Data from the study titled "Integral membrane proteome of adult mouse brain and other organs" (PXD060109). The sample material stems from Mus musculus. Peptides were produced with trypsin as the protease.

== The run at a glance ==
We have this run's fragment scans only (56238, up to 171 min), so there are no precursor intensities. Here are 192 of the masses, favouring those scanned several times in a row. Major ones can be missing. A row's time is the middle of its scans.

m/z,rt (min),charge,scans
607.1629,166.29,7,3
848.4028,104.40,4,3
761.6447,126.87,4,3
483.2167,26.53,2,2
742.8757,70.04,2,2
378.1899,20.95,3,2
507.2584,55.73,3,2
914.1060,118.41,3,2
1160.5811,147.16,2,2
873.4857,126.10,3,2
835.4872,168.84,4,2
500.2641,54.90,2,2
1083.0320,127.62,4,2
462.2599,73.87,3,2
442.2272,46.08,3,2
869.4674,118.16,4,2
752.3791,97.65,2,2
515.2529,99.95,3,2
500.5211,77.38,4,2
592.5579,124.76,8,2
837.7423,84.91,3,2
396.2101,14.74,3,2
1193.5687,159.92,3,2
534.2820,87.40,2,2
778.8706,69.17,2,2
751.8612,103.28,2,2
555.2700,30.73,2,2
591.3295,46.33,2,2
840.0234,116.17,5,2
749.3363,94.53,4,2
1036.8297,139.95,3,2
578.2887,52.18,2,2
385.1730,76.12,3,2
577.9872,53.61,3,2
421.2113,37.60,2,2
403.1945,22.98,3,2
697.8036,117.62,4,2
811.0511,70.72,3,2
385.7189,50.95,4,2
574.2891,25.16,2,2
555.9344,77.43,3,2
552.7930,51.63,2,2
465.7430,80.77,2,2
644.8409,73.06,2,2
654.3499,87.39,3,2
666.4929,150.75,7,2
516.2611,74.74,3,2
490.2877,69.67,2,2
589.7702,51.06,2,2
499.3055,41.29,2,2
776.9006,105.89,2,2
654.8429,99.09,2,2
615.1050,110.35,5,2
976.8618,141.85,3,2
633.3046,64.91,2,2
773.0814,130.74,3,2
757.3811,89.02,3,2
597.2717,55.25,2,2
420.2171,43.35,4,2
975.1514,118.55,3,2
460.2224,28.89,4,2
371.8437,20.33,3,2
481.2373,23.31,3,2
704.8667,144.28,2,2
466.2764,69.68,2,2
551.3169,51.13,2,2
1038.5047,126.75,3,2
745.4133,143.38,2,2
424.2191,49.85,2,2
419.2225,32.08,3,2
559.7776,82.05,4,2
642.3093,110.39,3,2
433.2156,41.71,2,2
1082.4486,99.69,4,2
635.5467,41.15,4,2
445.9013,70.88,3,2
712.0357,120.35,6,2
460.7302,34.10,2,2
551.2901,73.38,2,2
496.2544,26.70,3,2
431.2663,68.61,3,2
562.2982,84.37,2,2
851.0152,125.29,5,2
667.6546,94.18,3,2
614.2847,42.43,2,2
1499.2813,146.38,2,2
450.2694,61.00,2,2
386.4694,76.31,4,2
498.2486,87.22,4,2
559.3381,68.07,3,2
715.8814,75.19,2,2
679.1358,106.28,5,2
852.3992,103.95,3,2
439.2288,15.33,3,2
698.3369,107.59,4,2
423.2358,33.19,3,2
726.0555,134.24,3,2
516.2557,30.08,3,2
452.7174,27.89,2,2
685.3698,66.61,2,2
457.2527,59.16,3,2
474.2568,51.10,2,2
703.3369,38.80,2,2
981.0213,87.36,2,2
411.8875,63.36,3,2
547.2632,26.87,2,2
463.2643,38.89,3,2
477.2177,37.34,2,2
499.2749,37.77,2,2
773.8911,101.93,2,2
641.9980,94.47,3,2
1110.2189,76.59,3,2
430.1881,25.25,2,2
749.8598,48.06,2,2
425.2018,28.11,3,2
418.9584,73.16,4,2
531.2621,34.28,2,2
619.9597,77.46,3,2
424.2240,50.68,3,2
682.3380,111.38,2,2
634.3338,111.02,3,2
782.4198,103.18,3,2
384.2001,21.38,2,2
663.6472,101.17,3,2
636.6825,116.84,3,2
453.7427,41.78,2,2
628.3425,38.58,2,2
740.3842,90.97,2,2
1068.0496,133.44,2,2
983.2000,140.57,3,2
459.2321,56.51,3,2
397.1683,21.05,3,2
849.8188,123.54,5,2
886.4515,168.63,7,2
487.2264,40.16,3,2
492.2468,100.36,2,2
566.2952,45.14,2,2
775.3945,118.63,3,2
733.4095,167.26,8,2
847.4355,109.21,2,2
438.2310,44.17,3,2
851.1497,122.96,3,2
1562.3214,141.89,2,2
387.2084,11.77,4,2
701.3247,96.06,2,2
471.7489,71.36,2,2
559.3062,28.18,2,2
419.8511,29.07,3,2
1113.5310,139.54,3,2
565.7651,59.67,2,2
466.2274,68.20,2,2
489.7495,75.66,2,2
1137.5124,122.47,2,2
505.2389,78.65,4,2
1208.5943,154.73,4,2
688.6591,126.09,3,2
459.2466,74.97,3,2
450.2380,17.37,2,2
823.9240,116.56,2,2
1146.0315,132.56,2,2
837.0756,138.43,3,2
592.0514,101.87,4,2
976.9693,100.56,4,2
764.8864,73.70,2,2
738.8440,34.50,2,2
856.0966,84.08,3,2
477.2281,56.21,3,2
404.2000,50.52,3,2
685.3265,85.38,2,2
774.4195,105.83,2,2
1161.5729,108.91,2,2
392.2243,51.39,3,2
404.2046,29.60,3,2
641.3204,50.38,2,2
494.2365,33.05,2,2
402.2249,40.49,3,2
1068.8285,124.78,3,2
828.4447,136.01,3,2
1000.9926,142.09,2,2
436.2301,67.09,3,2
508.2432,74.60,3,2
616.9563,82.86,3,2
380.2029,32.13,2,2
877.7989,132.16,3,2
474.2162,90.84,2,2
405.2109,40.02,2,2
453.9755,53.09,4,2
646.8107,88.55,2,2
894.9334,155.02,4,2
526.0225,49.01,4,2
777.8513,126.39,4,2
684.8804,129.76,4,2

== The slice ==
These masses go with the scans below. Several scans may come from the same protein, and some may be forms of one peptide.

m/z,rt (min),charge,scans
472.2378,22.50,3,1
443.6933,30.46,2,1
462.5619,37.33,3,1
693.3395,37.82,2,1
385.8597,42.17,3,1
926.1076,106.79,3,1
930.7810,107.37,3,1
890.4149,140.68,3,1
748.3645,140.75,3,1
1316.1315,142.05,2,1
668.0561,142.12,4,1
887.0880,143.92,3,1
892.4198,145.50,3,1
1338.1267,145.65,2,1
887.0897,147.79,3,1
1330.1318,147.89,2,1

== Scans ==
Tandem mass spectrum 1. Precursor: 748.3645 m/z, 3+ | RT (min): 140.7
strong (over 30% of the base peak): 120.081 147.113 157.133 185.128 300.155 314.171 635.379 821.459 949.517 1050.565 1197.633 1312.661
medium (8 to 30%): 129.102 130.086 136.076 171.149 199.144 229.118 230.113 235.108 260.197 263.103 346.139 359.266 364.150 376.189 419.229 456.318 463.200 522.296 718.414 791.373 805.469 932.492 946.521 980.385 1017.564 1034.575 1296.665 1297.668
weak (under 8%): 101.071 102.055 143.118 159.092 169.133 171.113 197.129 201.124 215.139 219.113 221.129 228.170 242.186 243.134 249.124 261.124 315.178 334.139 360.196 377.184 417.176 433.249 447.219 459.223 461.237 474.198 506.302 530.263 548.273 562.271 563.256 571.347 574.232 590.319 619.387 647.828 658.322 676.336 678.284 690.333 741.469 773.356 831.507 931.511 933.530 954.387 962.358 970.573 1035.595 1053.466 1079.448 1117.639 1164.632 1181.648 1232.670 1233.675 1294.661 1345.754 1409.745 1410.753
Proposed peptide: VAGDEESYEVFADLFDPVIK (prob. 0.99)
Peaks accounted for: 102.055 imm. E | 120.081 imm. F | 129.102 y1-H2O | 130.086 y1-NH3 | 136.076 imm. Y | 143.118 a2 | 147.113 y1 | 171.113 b2 | 242.186 y2-H2O | 260.197 y2 | 300.155 ADL internal | 334.139 FAD internal | 359.266 y3 | 376.189 EVF internal | 456.318 y4 | 459.223 FDPV internal | 571.347 y5 | 718.414 y6 | 831.507 y7 | 946.521 y8 | 980.385 b9 | 1017.564 y9 | 1079.448 b10 | 1164.632 y10

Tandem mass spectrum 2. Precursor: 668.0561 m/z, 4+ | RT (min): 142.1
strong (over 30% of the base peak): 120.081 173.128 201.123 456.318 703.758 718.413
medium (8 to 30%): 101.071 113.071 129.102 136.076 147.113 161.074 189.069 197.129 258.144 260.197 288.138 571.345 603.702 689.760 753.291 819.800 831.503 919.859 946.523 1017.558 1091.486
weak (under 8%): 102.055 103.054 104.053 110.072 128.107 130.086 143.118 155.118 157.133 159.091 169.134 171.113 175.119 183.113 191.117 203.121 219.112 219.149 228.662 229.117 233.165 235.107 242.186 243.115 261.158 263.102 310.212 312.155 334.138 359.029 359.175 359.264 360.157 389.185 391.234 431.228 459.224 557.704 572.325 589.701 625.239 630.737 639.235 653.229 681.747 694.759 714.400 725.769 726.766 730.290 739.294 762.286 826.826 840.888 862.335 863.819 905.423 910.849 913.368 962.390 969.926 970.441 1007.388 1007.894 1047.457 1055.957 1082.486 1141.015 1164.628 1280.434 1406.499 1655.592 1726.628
Against scan 1, this peptide measures about 426.12 Da heavier. Shared peaks include scan 1's y3, y4, y5, y6, y7, y8, y9 and y10. Shifted by that mass: scan 1's b9 to 1406.499 (b13 here).
Proposed peptide: TVGMVAGDEESYEVFADLFDPVIK and a calcium ion in place of two protons (+37.947 Da), position not fixed by the fragments (prob. 0.90)
Peaks accounted for: 102.055 imm. E | 104.053 imm. M | 120.081 imm. F | 129.102 y1-H2O | 130.086 y1-NH3 | 136.076 imm. Y | 143.118 VA-CO internal | 147.113 y1 | 161.074 GM-CO internal | 169.134 PV-CO internal | 171.113 VA internal | 173.128 a2 | 183.113 b2-H2O | 189.069 GM internal | 191.117 FA-CO internal | 197.129 PV internal | 201.123 b2 | 219.112 FA internal | 228.662 y4^2 | 229.117 DL internal | 233.165 LF-CO internal | 235.107 FD-CO internal | 242.186 y2-H2O | 258.144 b3 | 260.197 y2 | 261.158 LF internal | 263.102 FD internal | 288.138 VGM internal | 310.212 PVI internal | 312.155 DPV internal | 334.138 FAD internal | 359.175 GMVA internal | 359.264 y3 | 360.157 FDP internal | 389.185 b4 | 456.318 y4 | 459.224 FDPV internal | 571.345 y5 | 718.413 y6 | 831.503 y7 | 840.888 y14^2 | 905.423 y15^2 | 946.523 y8 | 969.926 y16^2 | 1017.558 y9 | 1047.457 y18-NH3^2 | 1055.957 y18^2 | 1082.486 y19-H2O^2 | 1091.486 y19^2 | 1141.015 y20^2 | 1164.628 y10 | 1406.499 b13

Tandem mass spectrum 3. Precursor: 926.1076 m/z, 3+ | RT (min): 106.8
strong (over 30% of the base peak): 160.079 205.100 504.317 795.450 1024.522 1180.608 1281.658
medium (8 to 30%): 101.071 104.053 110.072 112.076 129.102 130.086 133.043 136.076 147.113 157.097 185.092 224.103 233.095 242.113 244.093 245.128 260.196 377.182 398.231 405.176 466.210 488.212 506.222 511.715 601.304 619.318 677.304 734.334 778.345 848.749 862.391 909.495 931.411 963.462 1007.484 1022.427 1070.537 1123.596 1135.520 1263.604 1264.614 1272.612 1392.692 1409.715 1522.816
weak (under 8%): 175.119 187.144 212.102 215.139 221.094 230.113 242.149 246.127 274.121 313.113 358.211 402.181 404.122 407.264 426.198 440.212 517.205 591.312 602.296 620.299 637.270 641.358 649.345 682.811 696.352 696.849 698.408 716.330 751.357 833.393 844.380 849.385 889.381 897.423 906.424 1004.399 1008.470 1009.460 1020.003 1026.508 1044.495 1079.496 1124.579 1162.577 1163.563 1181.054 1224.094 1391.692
Proposed peptide: MTPSGYTLDQC(cam)IQTGVDNPGHPFIK (prob. 0.99)
Peaks accounted for: 101.071 imm. Q | 104.053 imm. M | 110.072 imm. H | 129.102 y1-H2O | 130.086 y1-NH3 | 133.043 imm. C(cam) | 136.076 imm. Y | 147.113 y1 | 157.097 GV internal | 185.092 PS internal | 187.144 TL-CO internal | 205.100 a2 | 212.102 NP internal | 215.139 TL internal | 221.094 GY internal | 224.103 PSG-H2O internal | 230.113 QT internal | 233.095 b2 | 242.113 PSG internal | 242.149 IQ internal | 244.093 DQ internal | 245.128 PF internal | 246.127 C(cam)I-CO internal | 260.196 y2 | 274.121 C(cam)I internal | 358.211 PFI internal | 398.231 y7^2 | 402.181 QC(cam)I internal | 404.122 DQC(cam) internal | 405.176 PSGY internal | 407.264 y3 | 426.198 VDNP internal | 504.317 y4 | 506.222 PSGYT internal | 517.205 LDQC(cam) internal | 637.270 b6 | 649.345 PGHPFI internal | 696.352 y13-H2O^2 | 696.849 y13-NH3^2 | 795.450 y7 | 833.393 b8-H2O | 848.749 y23^3 | 909.495 y8 | 963.462 y17^2 | 1007.484 y9-NH3 | 1020.003 y18^2 | 1024.522 y9 | 1070.537 y19^2 | 1123.596 y10 | 1180.608 y11 | 1224.094 y22^2 | 1263.604 y23-H2O^2 | 1272.612 y23^2 | 1281.658 y12 | 1392.692 y13-NH3 | 1409.715 y13 | 1522.816 y14

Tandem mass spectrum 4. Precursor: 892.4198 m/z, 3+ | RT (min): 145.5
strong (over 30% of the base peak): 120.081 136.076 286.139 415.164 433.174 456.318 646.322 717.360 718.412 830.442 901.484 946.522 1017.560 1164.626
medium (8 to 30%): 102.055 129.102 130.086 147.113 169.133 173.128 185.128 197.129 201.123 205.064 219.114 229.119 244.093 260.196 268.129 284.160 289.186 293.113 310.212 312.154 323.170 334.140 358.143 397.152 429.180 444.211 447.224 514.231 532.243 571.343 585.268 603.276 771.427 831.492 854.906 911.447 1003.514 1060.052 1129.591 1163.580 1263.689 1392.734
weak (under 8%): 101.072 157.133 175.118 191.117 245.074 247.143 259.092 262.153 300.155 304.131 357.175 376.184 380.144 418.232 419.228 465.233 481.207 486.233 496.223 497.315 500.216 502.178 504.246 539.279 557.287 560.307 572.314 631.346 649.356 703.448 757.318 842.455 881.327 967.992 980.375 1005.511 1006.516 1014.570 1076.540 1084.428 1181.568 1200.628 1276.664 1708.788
Relative to scan 2, the neutral mass is about 6.04 Da heavier. The peaks in common include that scan's y2, y4, y5, y6, y7, y8, y9 and y10.
Proposed peptide: (fo)-TVGM(ox)VAGDEESYEVFADLFDPVIK (prob. 0.85)
Peaks accounted for: 102.055 a1 | 120.081 imm. F | 129.102 y1-H2O | 130.086 y1-NH3 | 136.076 imm. Y | 147.113 y1 | 169.133 PV-CO internal | 191.117 FA-CO internal | 197.129 PV internal | 201.123 a2 | 205.064 GM(ox) internal | 219.114 FA internal | 229.119 b2 | 244.093 AGD internal | 245.074 DE internal | 247.143 VF internal | 259.092 EE internal | 260.196 y2 | 268.129 b3-H2O | 286.139 b3 | 293.113 YE internal | 300.155 ADL internal | 304.131 VGM(ox) internal | 310.212 PVI internal | 312.154 DPV internal | 334.140 FAD internal | 376.184 EVF internal | 380.144 ESY internal | 415.164 b4-H2O | 433.174 b4 | 447.224 EVFA internal | 456.318 y4 | 504.246 a5 | 514.231 b5-H2O | 532.243 b5 | 539.279 b6-CH4SO | 571.343 y5 | 585.268 b6-H2O | 603.276 b6 | 718.412 y6 | 757.318 b8-H2O | 831.492 y7 | 946.522 y8 | 1017.560 y9 | 1164.626 y10 | 1263.689 y11 | 1392.734 y12

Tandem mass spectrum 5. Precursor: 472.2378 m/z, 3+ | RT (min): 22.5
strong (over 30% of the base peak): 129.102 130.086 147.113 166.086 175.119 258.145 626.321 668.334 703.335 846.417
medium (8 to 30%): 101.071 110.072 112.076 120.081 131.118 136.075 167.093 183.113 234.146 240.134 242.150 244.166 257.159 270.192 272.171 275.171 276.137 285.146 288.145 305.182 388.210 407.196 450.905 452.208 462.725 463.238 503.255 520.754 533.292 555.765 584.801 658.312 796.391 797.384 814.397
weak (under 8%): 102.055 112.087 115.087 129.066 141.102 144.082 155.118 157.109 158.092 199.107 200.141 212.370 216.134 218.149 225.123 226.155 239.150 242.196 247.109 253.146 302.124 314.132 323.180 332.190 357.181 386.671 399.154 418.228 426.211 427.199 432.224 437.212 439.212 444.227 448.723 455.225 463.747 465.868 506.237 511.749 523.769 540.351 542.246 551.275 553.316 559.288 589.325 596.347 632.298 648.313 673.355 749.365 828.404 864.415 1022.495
Proposed peptide: VM(ox)KH(cam)PTDLDASK (prob. 0.65); else VM(ox)K(cam)HPTDLDASK (prob. 0.10)
Localization is not certain.
Fragments explained for the leading candidate: 110.072 imm. H | 129.102 y1-H2O | 130.086 y1-NH3 | 147.113 y1 | 183.113 b2-CH4SO | 216.134 y2-H2O | 234.146 y2 | 247.109 b2 | 258.145 y5-H2O^2 | 276.137 b4-H2O^2 | 285.146 b4^2 | 305.182 y3 | 314.132 PTD internal | 439.212 y11^3 | 450.905 parent-CH4SO^3 | 511.749 y9-H2O^2 | 520.754 y9^2 | 533.292 y5 | 542.246 PTDLD internal | 551.275 b4-H2O | 555.765 b9^2 | 584.801 y10^2 | 626.321 y11-CH4SO^2 | 648.313 y6 | 658.312 y11^2 | 749.365 y7 | 828.404 y8-H2O | 846.417 y8 | 1022.495 y9-H2O

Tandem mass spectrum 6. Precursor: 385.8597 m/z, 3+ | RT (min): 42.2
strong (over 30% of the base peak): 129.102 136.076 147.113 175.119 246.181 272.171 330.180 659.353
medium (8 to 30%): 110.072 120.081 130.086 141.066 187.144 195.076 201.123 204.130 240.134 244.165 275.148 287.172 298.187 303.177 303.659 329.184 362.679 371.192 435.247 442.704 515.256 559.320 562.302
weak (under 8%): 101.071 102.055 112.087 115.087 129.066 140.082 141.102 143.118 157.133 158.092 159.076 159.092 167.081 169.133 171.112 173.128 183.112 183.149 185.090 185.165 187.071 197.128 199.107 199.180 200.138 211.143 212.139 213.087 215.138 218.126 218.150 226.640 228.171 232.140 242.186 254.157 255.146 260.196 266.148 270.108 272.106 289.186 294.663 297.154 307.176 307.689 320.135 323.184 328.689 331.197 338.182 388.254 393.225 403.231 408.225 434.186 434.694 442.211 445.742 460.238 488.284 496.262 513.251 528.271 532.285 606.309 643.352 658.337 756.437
Proposed peptide: (fo)-LRHNGYDPR (prob. 0.80)
Peaks accounted for: 110.072 imm. H | 112.087 imm. R-NH3 | 136.076 imm. Y | 158.092 y1-NH3 | 175.119 y1 | 218.126 b3^2 | 255.146 y2-NH3 | 272.171 y2 | 275.148 b4^2 | 298.187 b2 | 303.659 b5^2 | 434.186 b7-NH3^2 | 435.247 b3 | 442.704 b7^2 | 606.309 b5

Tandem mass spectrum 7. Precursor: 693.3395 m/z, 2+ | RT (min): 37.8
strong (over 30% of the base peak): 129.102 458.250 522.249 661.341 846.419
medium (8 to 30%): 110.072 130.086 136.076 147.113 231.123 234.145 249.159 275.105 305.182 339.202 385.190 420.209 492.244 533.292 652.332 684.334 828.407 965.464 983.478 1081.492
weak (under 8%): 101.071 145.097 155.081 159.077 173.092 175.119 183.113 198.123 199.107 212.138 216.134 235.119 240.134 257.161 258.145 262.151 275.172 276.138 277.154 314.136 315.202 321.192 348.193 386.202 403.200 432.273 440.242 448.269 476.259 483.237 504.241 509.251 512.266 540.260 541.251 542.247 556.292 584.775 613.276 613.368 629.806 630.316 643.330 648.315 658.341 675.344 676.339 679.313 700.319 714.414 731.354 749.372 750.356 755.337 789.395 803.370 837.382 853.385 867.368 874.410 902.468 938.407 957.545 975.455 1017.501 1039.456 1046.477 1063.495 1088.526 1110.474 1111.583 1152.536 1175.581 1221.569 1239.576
Proposed peptide: (fo)-VM(ox)KHPTDLDASK (prob. 0.80)
Peaks accounted for: 110.072 imm. H | 129.102 y1-H2O | 130.086 y1-NH3 | 147.113 y1 | 159.077 AS internal | 199.107 PT internal | 216.134 y2-H2O | 234.145 y2 | 235.119 HP internal | 275.105 b2 | 276.138 M(ox)K internal | 305.182 y3 | 314.136 PTD internal | 339.202 b3-CH4SO | 385.190 b3-H2O | 403.200 b3 | 420.209 y4 | 476.259 b4-CH4SO | 483.237 y9-H2O^2 | 492.244 y9^2 | 512.266 a4 | 522.249 b4-H2O | 533.292 y5 | 540.260 b4 | 541.251 b9^2 | 542.247 PTDLD internal | 556.292 y10^2 | 629.806 y11^2 | 630.316 y6-H2O | 648.315 y6 | 661.341 parent-CH4SO^2 | 684.334 parent-H2O^2 | 731.354 y7-H2O | 749.372 y7 | 828.407 y8-H2O | 846.419 y8 | 853.385 b7 | 902.468 b8-CH4SO | 965.464 y9-H2O | 983.478 y9 | 1017.501 b9-CH4SO | 1063.495 b9-H2O | 1081.492 b9 | 1111.583 y10 | 1152.536 b10 | 1239.576 b11

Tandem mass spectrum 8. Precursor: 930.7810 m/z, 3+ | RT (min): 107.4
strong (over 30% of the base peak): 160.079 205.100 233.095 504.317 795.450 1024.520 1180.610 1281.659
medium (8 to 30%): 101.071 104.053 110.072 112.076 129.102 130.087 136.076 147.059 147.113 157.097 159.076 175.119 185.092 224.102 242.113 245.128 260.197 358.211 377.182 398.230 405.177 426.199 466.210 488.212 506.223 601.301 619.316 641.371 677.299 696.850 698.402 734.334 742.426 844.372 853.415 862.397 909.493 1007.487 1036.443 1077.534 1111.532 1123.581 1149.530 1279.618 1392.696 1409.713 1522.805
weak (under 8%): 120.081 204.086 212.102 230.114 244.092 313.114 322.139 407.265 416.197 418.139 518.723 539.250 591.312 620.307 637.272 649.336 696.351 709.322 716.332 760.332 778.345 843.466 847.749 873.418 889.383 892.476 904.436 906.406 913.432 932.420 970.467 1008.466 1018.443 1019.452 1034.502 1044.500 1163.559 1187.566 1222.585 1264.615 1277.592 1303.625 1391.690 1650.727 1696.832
Relative to scan 3, the neutral mass is about 14.02 Da heavier. Shared peaks include scan 3's y7^2, y8, y9, y10, y11, y12, y13 and y14. Shifted by that mass, divided by the ion's charge: that scan's y17^2 to 970.467, y19^2 to 1077.534, y23^2 to 1279.618, y23^3 to 853.415.
Proposed peptide: MTPSGYTLDQC(pam)IQTGVDNPGHPFIK (prob. 0.85)
Peaks accounted for: 101.071 imm. Q | 104.053 imm. M | 110.072 imm. H | 120.081 imm. F | 129.102 y1-H2O | 130.087 y1-NH3 | 136.076 imm. Y | 147.113 y1 | 157.097 GV internal | 159.076 TG internal | 185.092 PS internal | 205.100 a2 | 212.102 NP internal | 224.102 PSG-H2O internal | 230.114 QT internal | 233.095 b2 | 242.113 PSG internal | 244.092 DQ internal | 245.128 PF internal | 260.197 y2 | 322.139 GYT internal | 358.211 PFI internal | 398.230 y7^2 | 405.177 PSGY internal | 407.265 y3 | 416.197 QC(pam)I internal | 418.139 DQC(pam) internal | 426.199 VDNP internal | 504.317 y4 | 506.223 PSGYT internal | 641.371 y5 | 696.351 y13-H2O^2 | 696.850 y13-NH3^2 | 698.402 y6 | 795.450 y7 | 853.415 y23^3 | 904.436 y16-NH3^2 | 909.493 y8 | 970.467 y17^2 | 1007.487 y9-NH3 | 1024.520 y9 | 1077.534 y19^2 | 1123.581 y10 | 1180.610 y11 | 1187.566 y21^2 | 1222.585 y22-NH3^2 | 1279.618 y23^2 | 1281.659 y12 | 1392.696 y13-NH3 | 1409.713 y13 | 1522.805 y14 | 1696.832 y15

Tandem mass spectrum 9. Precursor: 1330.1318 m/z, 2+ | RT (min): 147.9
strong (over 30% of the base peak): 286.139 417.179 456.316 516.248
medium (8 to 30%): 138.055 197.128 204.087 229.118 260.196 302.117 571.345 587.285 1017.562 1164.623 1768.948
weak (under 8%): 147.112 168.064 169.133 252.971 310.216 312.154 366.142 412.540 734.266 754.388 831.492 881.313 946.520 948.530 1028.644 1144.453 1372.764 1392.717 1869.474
Relative to scan 4, the neutral mass is about 15.99 Da lighter. Recurring here: that scan's y1, y2, y4, y5, y7, y8, y9 and y10. Moved by the same mass: that scan's b4 to 417.179, b5 to 516.248, b6 to 587.285.
Proposed peptide: (fo)-TVGMVAGDEESYEVFADLFDPVIK (prob. 0.90)
Peaks accounted for: 147.112 y1 | 169.133 PV-CO internal | 197.128 PV internal | 229.118 b2 | 260.196 y2 | 286.139 b3 | 312.154 DPV internal | 417.179 b4 | 456.316 y4 | 516.248 b5 | 571.345 y5 | 587.285 b6 | 831.492 y7 | 946.520 y8 | 1017.562 y9 | 1164.623 y10

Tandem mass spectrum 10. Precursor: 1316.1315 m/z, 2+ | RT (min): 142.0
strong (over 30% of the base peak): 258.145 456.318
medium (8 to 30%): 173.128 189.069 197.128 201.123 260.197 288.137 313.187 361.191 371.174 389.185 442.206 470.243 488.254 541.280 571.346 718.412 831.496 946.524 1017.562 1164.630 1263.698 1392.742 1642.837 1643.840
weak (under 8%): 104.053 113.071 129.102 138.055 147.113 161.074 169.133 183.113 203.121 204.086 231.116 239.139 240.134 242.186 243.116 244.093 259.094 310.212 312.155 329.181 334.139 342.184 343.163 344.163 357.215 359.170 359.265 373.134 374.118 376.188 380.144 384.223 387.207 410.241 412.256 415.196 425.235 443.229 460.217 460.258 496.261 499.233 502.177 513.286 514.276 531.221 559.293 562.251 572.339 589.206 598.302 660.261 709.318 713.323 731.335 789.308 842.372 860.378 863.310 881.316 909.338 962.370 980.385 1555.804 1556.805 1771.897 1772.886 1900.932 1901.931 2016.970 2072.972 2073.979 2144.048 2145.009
Compared with scan 9, this peptide measures about 28.00 Da lighter. Shared peaks include scan 9's y1, y2, y4, y5, y7, y8, y9 and y10. Moved by the same mass: scan 9's b2 to 201.123, b3 to 258.145, b4 to 389.185, b5 to 488.254, b6 to 559.293.
Proposed peptide: TVGMVAGDEESYEVFADLFDPVIK (prob. 0.99)
Peaks accounted for: 104.053 imm. M | 129.102 y1-H2O | 147.113 y1 | 161.074 GM-CO internal | 169.133 PV-CO internal | 173.128 a2 | 183.113 b2-H2O | 189.069 GM internal | 197.128 PV internal | 201.123 b2 | 203.121 MV-CO internal | 231.116 MV internal | 240.134 b3-H2O | 242.186 y2-H2O | 244.093 AGD internal | 258.145 b3 | 259.094 EE internal | 260.197 y2 | 288.137 VGM internal | 310.212 PVI internal | 312.155 DPV internal | 334.139 FAD internal | 343.163 VAGD internal | 359.265 y3 | 361.191 a4 | 371.174 b4-H2O | 373.134 AGDE internal | 374.118 DEE internal | 376.188 EVF internal | 380.144 ESY internal | 387.207 VGMV internal | 389.185 b4 | 456.318 y4 | 460.258 a5 | 470.243 b5-H2O | 488.254 b5 | 541.280 b6-H2O | 559.293 b6 | 571.346 y5 | 598.302 b7-H2O | 713.323 b8-H2O | 718.412 y6 | 731.335 b8 | 831.496 y7 | 842.372 b9-H2O | 860.378 b9 | 946.524 y8 | 1017.562 y9 | 1164.630 y10 | 1263.698 y11 | 1392.742 y12 | 1555.804 y13 | 1556.805 y13+i | 1642.837 y14 | 1643.840 y14+i | 1900.932 y16 | 1901.931 y16+i | 2072.972 y18 | 2073.979 y18+i

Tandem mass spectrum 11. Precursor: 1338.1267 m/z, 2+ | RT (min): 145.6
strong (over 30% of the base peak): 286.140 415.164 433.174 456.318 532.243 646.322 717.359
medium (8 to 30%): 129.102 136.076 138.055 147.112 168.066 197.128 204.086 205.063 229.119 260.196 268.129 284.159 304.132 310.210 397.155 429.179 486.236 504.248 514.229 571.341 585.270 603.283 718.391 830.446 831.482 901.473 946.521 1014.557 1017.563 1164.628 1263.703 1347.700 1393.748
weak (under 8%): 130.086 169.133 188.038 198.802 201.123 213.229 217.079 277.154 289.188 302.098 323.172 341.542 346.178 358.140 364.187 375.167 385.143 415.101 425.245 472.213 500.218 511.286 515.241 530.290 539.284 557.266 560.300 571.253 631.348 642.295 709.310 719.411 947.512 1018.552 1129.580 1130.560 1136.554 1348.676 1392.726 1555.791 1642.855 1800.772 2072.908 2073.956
Same neutral mass as scan 4, at another charge and at about the same time. Recurring here: scan 4's y4, y5, y7, y8, y9, y10, y11 and y12.
Proposed peptide: (fo)-TVGM(ox)VAGDEESYEVFADLFDPVIK (prob. 0.90)
Peaks accounted for: 129.102 y1-H2O | 130.086 y1-NH3 | 136.076 imm. Y | 147.112 y1 | 169.133 PV-CO internal | 197.128 PV internal | 201.123 a2 | 205.063 GM(ox) internal | 217.079 ES internal | 229.119 b2 | 260.196 y2 | 268.129 b3-H2O | 286.140 b3 | 302.098 GDE internal | 304.132 VGM(ox) internal | 310.210 PVI internal | 375.167 GM(ox)VA internal | 415.164 b4-H2O | 433.174 b4 | 456.318 y4 | 504.248 a5 | 514.229 b5-H2O | 532.243 b5 | 539.284 b6-CH4SO | 571.341 y5 | 585.270 b6-H2O | 603.283 b6 | 642.295 b7-H2O | 831.482 y7 | 946.521 y8 | 1017.563 y9 | 1164.628 y10 | 1263.703 y11 | 1392.726 y12 | 1555.791 y13 | 1642.855 y14

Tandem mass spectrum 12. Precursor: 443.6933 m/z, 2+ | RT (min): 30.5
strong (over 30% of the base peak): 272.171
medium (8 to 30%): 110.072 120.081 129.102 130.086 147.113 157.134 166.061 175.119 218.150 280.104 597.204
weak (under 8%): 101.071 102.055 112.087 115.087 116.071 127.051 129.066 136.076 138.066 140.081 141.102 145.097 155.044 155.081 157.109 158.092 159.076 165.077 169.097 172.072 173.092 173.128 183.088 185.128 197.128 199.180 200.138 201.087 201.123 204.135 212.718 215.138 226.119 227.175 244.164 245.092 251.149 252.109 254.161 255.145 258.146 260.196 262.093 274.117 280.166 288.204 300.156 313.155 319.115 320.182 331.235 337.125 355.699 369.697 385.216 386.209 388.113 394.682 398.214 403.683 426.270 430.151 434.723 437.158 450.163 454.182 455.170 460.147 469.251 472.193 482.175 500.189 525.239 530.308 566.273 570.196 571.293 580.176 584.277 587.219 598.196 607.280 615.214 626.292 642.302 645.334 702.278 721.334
Proposed peptide: (fo)-HNGYDPR (prob. 0.90)
Peaks accounted for: 110.072 imm. H | 112.087 imm. R-NH3 | 136.076 imm. Y | 138.066 a1 | 157.109 y1-H2O | 158.092 y1-NH3 | 166.061 b1 | 172.072 NG internal | 175.119 y1 | 252.109 a2 | 254.161 y2-H2O | 255.145 y2-NH3 | 262.093 b2-H2O | 272.171 y2 | 280.104 b2 | 319.115 b3-H2O | 337.125 b3 | 450.163 NGYD internal | 472.193 a4 | 482.175 b4-H2O | 500.189 b4 | 587.219 a5 | 597.204 b5-H2O | 607.280 y5 | 615.214 b5

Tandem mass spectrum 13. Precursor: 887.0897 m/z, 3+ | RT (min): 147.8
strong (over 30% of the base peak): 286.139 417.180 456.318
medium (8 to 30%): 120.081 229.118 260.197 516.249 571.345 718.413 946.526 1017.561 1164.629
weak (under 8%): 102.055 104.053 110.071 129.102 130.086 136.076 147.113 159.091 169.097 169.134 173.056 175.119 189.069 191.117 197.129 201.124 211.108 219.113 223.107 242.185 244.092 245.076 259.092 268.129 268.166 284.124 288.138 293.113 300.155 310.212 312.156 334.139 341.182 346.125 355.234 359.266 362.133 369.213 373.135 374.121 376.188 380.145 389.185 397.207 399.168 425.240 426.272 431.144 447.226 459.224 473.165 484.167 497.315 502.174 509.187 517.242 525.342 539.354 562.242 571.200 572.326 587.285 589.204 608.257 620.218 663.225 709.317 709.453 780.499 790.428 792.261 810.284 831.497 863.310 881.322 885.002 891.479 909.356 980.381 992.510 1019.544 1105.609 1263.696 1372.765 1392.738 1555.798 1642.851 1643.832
The same neutral mass as scan 9, in a different charge state and at about the same time. The peaks in common include that scan's y1, y2, y4, y5, y7, y8, y9 and y10.
Proposed peptide: (fo)-TVGMVAGDEESYEVFADLFDPVIK (prob. 0.90)
Peaks accounted for: 102.055 a1 | 104.053 imm. M | 120.081 imm. F | 129.102 y1-H2O | 130.086 y1-NH3 | 136.076 imm. Y | 147.113 y1 | 169.134 PV-CO internal | 173.056 GD internal | 189.069 GM internal | 191.117 FA-CO internal | 197.129 PV internal | 201.124 a2 | 211.108 b2-H2O | 219.113 FA internal | 229.118 b2 | 242.185 y2-H2O | 244.092 AGD internal | 245.076 DE internal | 259.092 EE internal | 260.197 y2 | 268.129 b3-H2O | 286.139 b3 | 288.138 VGM internal | 293.113 YE internal | 300.155 ADL internal | 310.212 PVI internal | 312.156 DPV internal | 334.139 FAD internal | 346.125 EES internal | 359.266 y3 | 362.133 ESY-H2O internal | 373.135 AGDE internal | 374.121 DEE internal | 376.188 EVF internal | 380.145 ESY internal | 389.185 a4 | 399.168 b4-H2O | 417.180 b4 | 425.240 DPVI internal | 431.144 GDEE internal | 447.226 EVFA internal | 456.318 y4 | 459.224 FDPV internal | 509.187 EESY internal | 516.249 b5 | 571.345 y5 | 587.285 b6 | 718.413 y6 | 831.497 y7 | 946.526 y8 | 1017.561 y9 | 1164.629 y10 | 1263.696 y11 | 1392.738 y12 | 1555.798 y13

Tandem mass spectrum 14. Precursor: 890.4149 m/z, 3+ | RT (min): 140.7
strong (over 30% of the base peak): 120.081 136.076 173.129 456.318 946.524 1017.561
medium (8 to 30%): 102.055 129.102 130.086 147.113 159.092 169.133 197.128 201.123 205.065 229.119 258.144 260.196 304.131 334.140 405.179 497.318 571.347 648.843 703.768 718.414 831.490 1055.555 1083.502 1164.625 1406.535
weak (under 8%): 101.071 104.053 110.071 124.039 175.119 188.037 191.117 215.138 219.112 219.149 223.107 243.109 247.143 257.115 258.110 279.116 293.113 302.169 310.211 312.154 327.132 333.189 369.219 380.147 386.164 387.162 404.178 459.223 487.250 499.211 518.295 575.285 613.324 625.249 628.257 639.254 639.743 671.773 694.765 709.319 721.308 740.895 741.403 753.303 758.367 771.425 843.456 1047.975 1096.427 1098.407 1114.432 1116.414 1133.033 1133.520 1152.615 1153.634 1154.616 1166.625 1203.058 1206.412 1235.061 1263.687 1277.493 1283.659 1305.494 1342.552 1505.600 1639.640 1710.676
Compared with scan 4, the neutral mass is about 6.01 Da lighter. Shared peaks include scan 4's y4, y5, y6, y7, y8, y9, y10 and y11.
Proposed peptide: TVGM(ox)VAGDEESYEVFADLFDPVIK with a sodium ion in place of a proton (+21.982 Da); the site is not settled (prob. 0.90)
Peaks accounted for: 102.055 imm. E | 104.053 imm. M | 120.081 imm. F | 129.102 y1-H2O | 130.086 y1-NH3 | 136.076 imm. Y | 147.113 y1 | 169.133 PV-CO internal | 173.129 a2 | 191.117 FA-CO internal | 197.128 PV internal | 201.123 b2 | 205.065 GM(ox) internal | 219.112 FA internal | 219.149 VF-CO internal | 229.119 EV internal | 247.143 VF internal | 258.144 b3 | 260.196 y2 | 293.113 YE internal | 304.131 VGM(ox) internal | 310.211 PVI internal | 312.154 DPV internal | 334.140 FAD internal | 380.147 ESY internal | 405.179 b4 | 456.318 y4 | 459.223 FDPV internal | 571.347 y5 | 575.285 b6 | 718.414 y6 | 831.490 y7 | 946.524 y8 | 1017.561 y9 | 1047.975 y18^2 | 1083.502 y19^2 | 1096.427 b11-H2O | 1114.432 b11 | 1133.033 y20^2 | 1164.625 y10 | 1203.058 y22-CH4SO^2 | 1235.061 y22^2 | 1263.687 y11 | 1277.493 b12 | 1406.535 b13 | 1505.600 b14

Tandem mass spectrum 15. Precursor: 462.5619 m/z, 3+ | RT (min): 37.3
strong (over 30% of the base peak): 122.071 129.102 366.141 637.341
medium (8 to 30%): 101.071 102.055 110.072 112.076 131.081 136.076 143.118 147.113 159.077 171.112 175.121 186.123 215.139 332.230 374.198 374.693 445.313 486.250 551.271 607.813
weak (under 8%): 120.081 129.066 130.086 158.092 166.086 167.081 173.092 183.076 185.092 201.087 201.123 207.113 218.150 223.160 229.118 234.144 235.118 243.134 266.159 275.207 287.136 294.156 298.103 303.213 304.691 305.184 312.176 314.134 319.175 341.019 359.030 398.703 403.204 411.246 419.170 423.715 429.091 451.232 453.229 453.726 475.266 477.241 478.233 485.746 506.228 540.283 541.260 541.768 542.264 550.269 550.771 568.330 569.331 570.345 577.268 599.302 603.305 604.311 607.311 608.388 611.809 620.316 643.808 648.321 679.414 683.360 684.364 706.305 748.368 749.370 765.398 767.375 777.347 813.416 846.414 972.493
Proposed peptide: VM(ox)K(fo)HPTDLDASK (prob. 0.25); else (fo)-VM(ox)KHPTDLDASK (prob. 0.10)
Localization is not certain.
Fragments explained for the leading candidate: 110.072 imm. H | 129.102 y1-H2O | 130.086 y1-NH3 | 147.113 y1 | 234.144 y2 | 305.184 y3 | 403.204 b3 | 423.715 y8^2 | 541.260 b9^2 | 611.809 y11-CH4SO^2 | 643.808 y11^2 | 648.321 y6 | 749.370 y7 | 846.414 y8

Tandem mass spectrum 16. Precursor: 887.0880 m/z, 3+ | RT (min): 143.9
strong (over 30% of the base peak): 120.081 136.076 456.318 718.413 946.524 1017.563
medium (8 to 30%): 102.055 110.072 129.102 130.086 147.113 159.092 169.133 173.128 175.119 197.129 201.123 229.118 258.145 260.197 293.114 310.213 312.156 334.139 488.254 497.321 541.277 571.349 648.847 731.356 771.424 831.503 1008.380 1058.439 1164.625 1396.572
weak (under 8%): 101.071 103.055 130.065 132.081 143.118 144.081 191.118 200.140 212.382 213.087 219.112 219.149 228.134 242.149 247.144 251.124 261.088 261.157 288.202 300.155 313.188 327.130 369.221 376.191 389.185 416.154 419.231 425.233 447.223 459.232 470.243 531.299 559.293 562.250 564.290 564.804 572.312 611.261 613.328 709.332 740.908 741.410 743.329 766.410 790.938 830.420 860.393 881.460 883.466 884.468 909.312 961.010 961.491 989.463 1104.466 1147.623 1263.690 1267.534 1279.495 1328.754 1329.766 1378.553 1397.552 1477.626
Same precursor as scan 13, but 4 min earlier. A modification may sit on another residue here, which would move the fragments between the two sites. The peaks in common include that scan's y4, y5, y6, y7, y8, y9, y10 and y11.
Proposed peptide: TVGMVAGDEES(fo)YEVFADLFDPVIK (prob. 0.80)
Peaks accounted for: 102.055 imm. E | 120.081 imm. F | 129.102 y1-H2O | 130.086 y1-NH3 | 136.076 imm. Y | 147.113 y1 | 169.133 PV-CO internal | 173.128 a2 | 191.118 FA-CO internal | 197.129 PV internal | 201.123 b2 | 213.087 DP internal | 219.112 FA internal | 219.149 VF-CO internal | 228.134 VAG internal | 229.118 EV internal | 247.144 VF internal | 258.145 b3 | 260.197 y2 | 293.114 YE internal | 300.155 ADL internal | 310.213 PVI internal | 312.156 DPV internal | 334.139 FAD internal | 389.185 b4 | 447.223 EVFA internal | 456.318 y4 | 470.243 b5-H2O | 488.254 b5 | 531.299 a6 | 541.277 b6-H2O | 559.293 b6 | 571.349 y5 | 718.413 y6 | 831.503 y7 | 946.524 y8 | 1017.563 y9 | 1164.625 y10 | 1263.690 y11 | 1378.553 b13-H2O | 1477.626 b14-H2O

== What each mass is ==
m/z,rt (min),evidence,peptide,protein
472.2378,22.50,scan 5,VM(ox)KH(cam)PTDLDASK (uncertain),"Ckmt2, if the peptide is right"
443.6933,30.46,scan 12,(fo)-HNGYDPR,Ckmt2 (or a close relative)
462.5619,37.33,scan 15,VM(ox)K(fo)HPTDLDASK (only a guess),"Ckmt2, if the peptide is right"
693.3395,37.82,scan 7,(fo)-VM(ox)KHPTDLDASK (uncertain),"Ckmt2, if the peptide is right"
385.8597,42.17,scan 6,(fo)-LRHNGYDPR (uncertain),"Ckmt2, if the peptide is right"
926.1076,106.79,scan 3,MTPSGYTLDQC(cam)IQTGVDNPGHPFIK,Ckmt2
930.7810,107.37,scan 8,MTPSGYTLDQC(pam)IQTGVDNPGHPFIK,Ckmt2
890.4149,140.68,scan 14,"TVGM(ox)VAGDEESYEVFADLFDPVIK, carrying a sodium ion in place of a proton (+21.982 Da) at an undetermined site",Ckmt2
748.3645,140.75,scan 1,VAGDEESYEVFADLFDPVIK,Ckmt2
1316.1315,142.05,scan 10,TVGMVAGDEESYEVFADLFDPVIK,Ckmt2
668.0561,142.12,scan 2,"TVGMVAGDEESYEVFADLFDPVIK plus a calcium ion in place of two protons (+37.947 Da), site not determined",Ckmt2
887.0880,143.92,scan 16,TVGMVAGDEES(fo)YEVFADLFDPVIK (uncertain),"Ckmt2, if the peptide is right"
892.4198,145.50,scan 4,(fo)-TVGM(ox)VAGDEESYEVFADLFDPVIK,Ckmt2
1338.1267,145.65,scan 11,(fo)-TVGM(ox)VAGDEESYEVFADLFDPVIK,Ckmt2
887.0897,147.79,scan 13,(fo)-TVGMVAGDEESYEVFADLFDPVIK,Ckmt2
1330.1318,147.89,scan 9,(fo)-TVGMVAGDEESYEVFADLFDPVIK,Ckmt2

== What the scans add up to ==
- Scans 1, 2, 3, 4, 8, 9, 10, 11, 12, 13 and 14: 4 peptides of Creatine kinase S-type, mitochondrial (Ckmt2, Q6P8J7). These scans cover residues 80-128 and 131-137 of its 419 residues. 1 of the peptides could also come from a close relative. Scans 5, 6, 7, 15 and 16 may belong here too.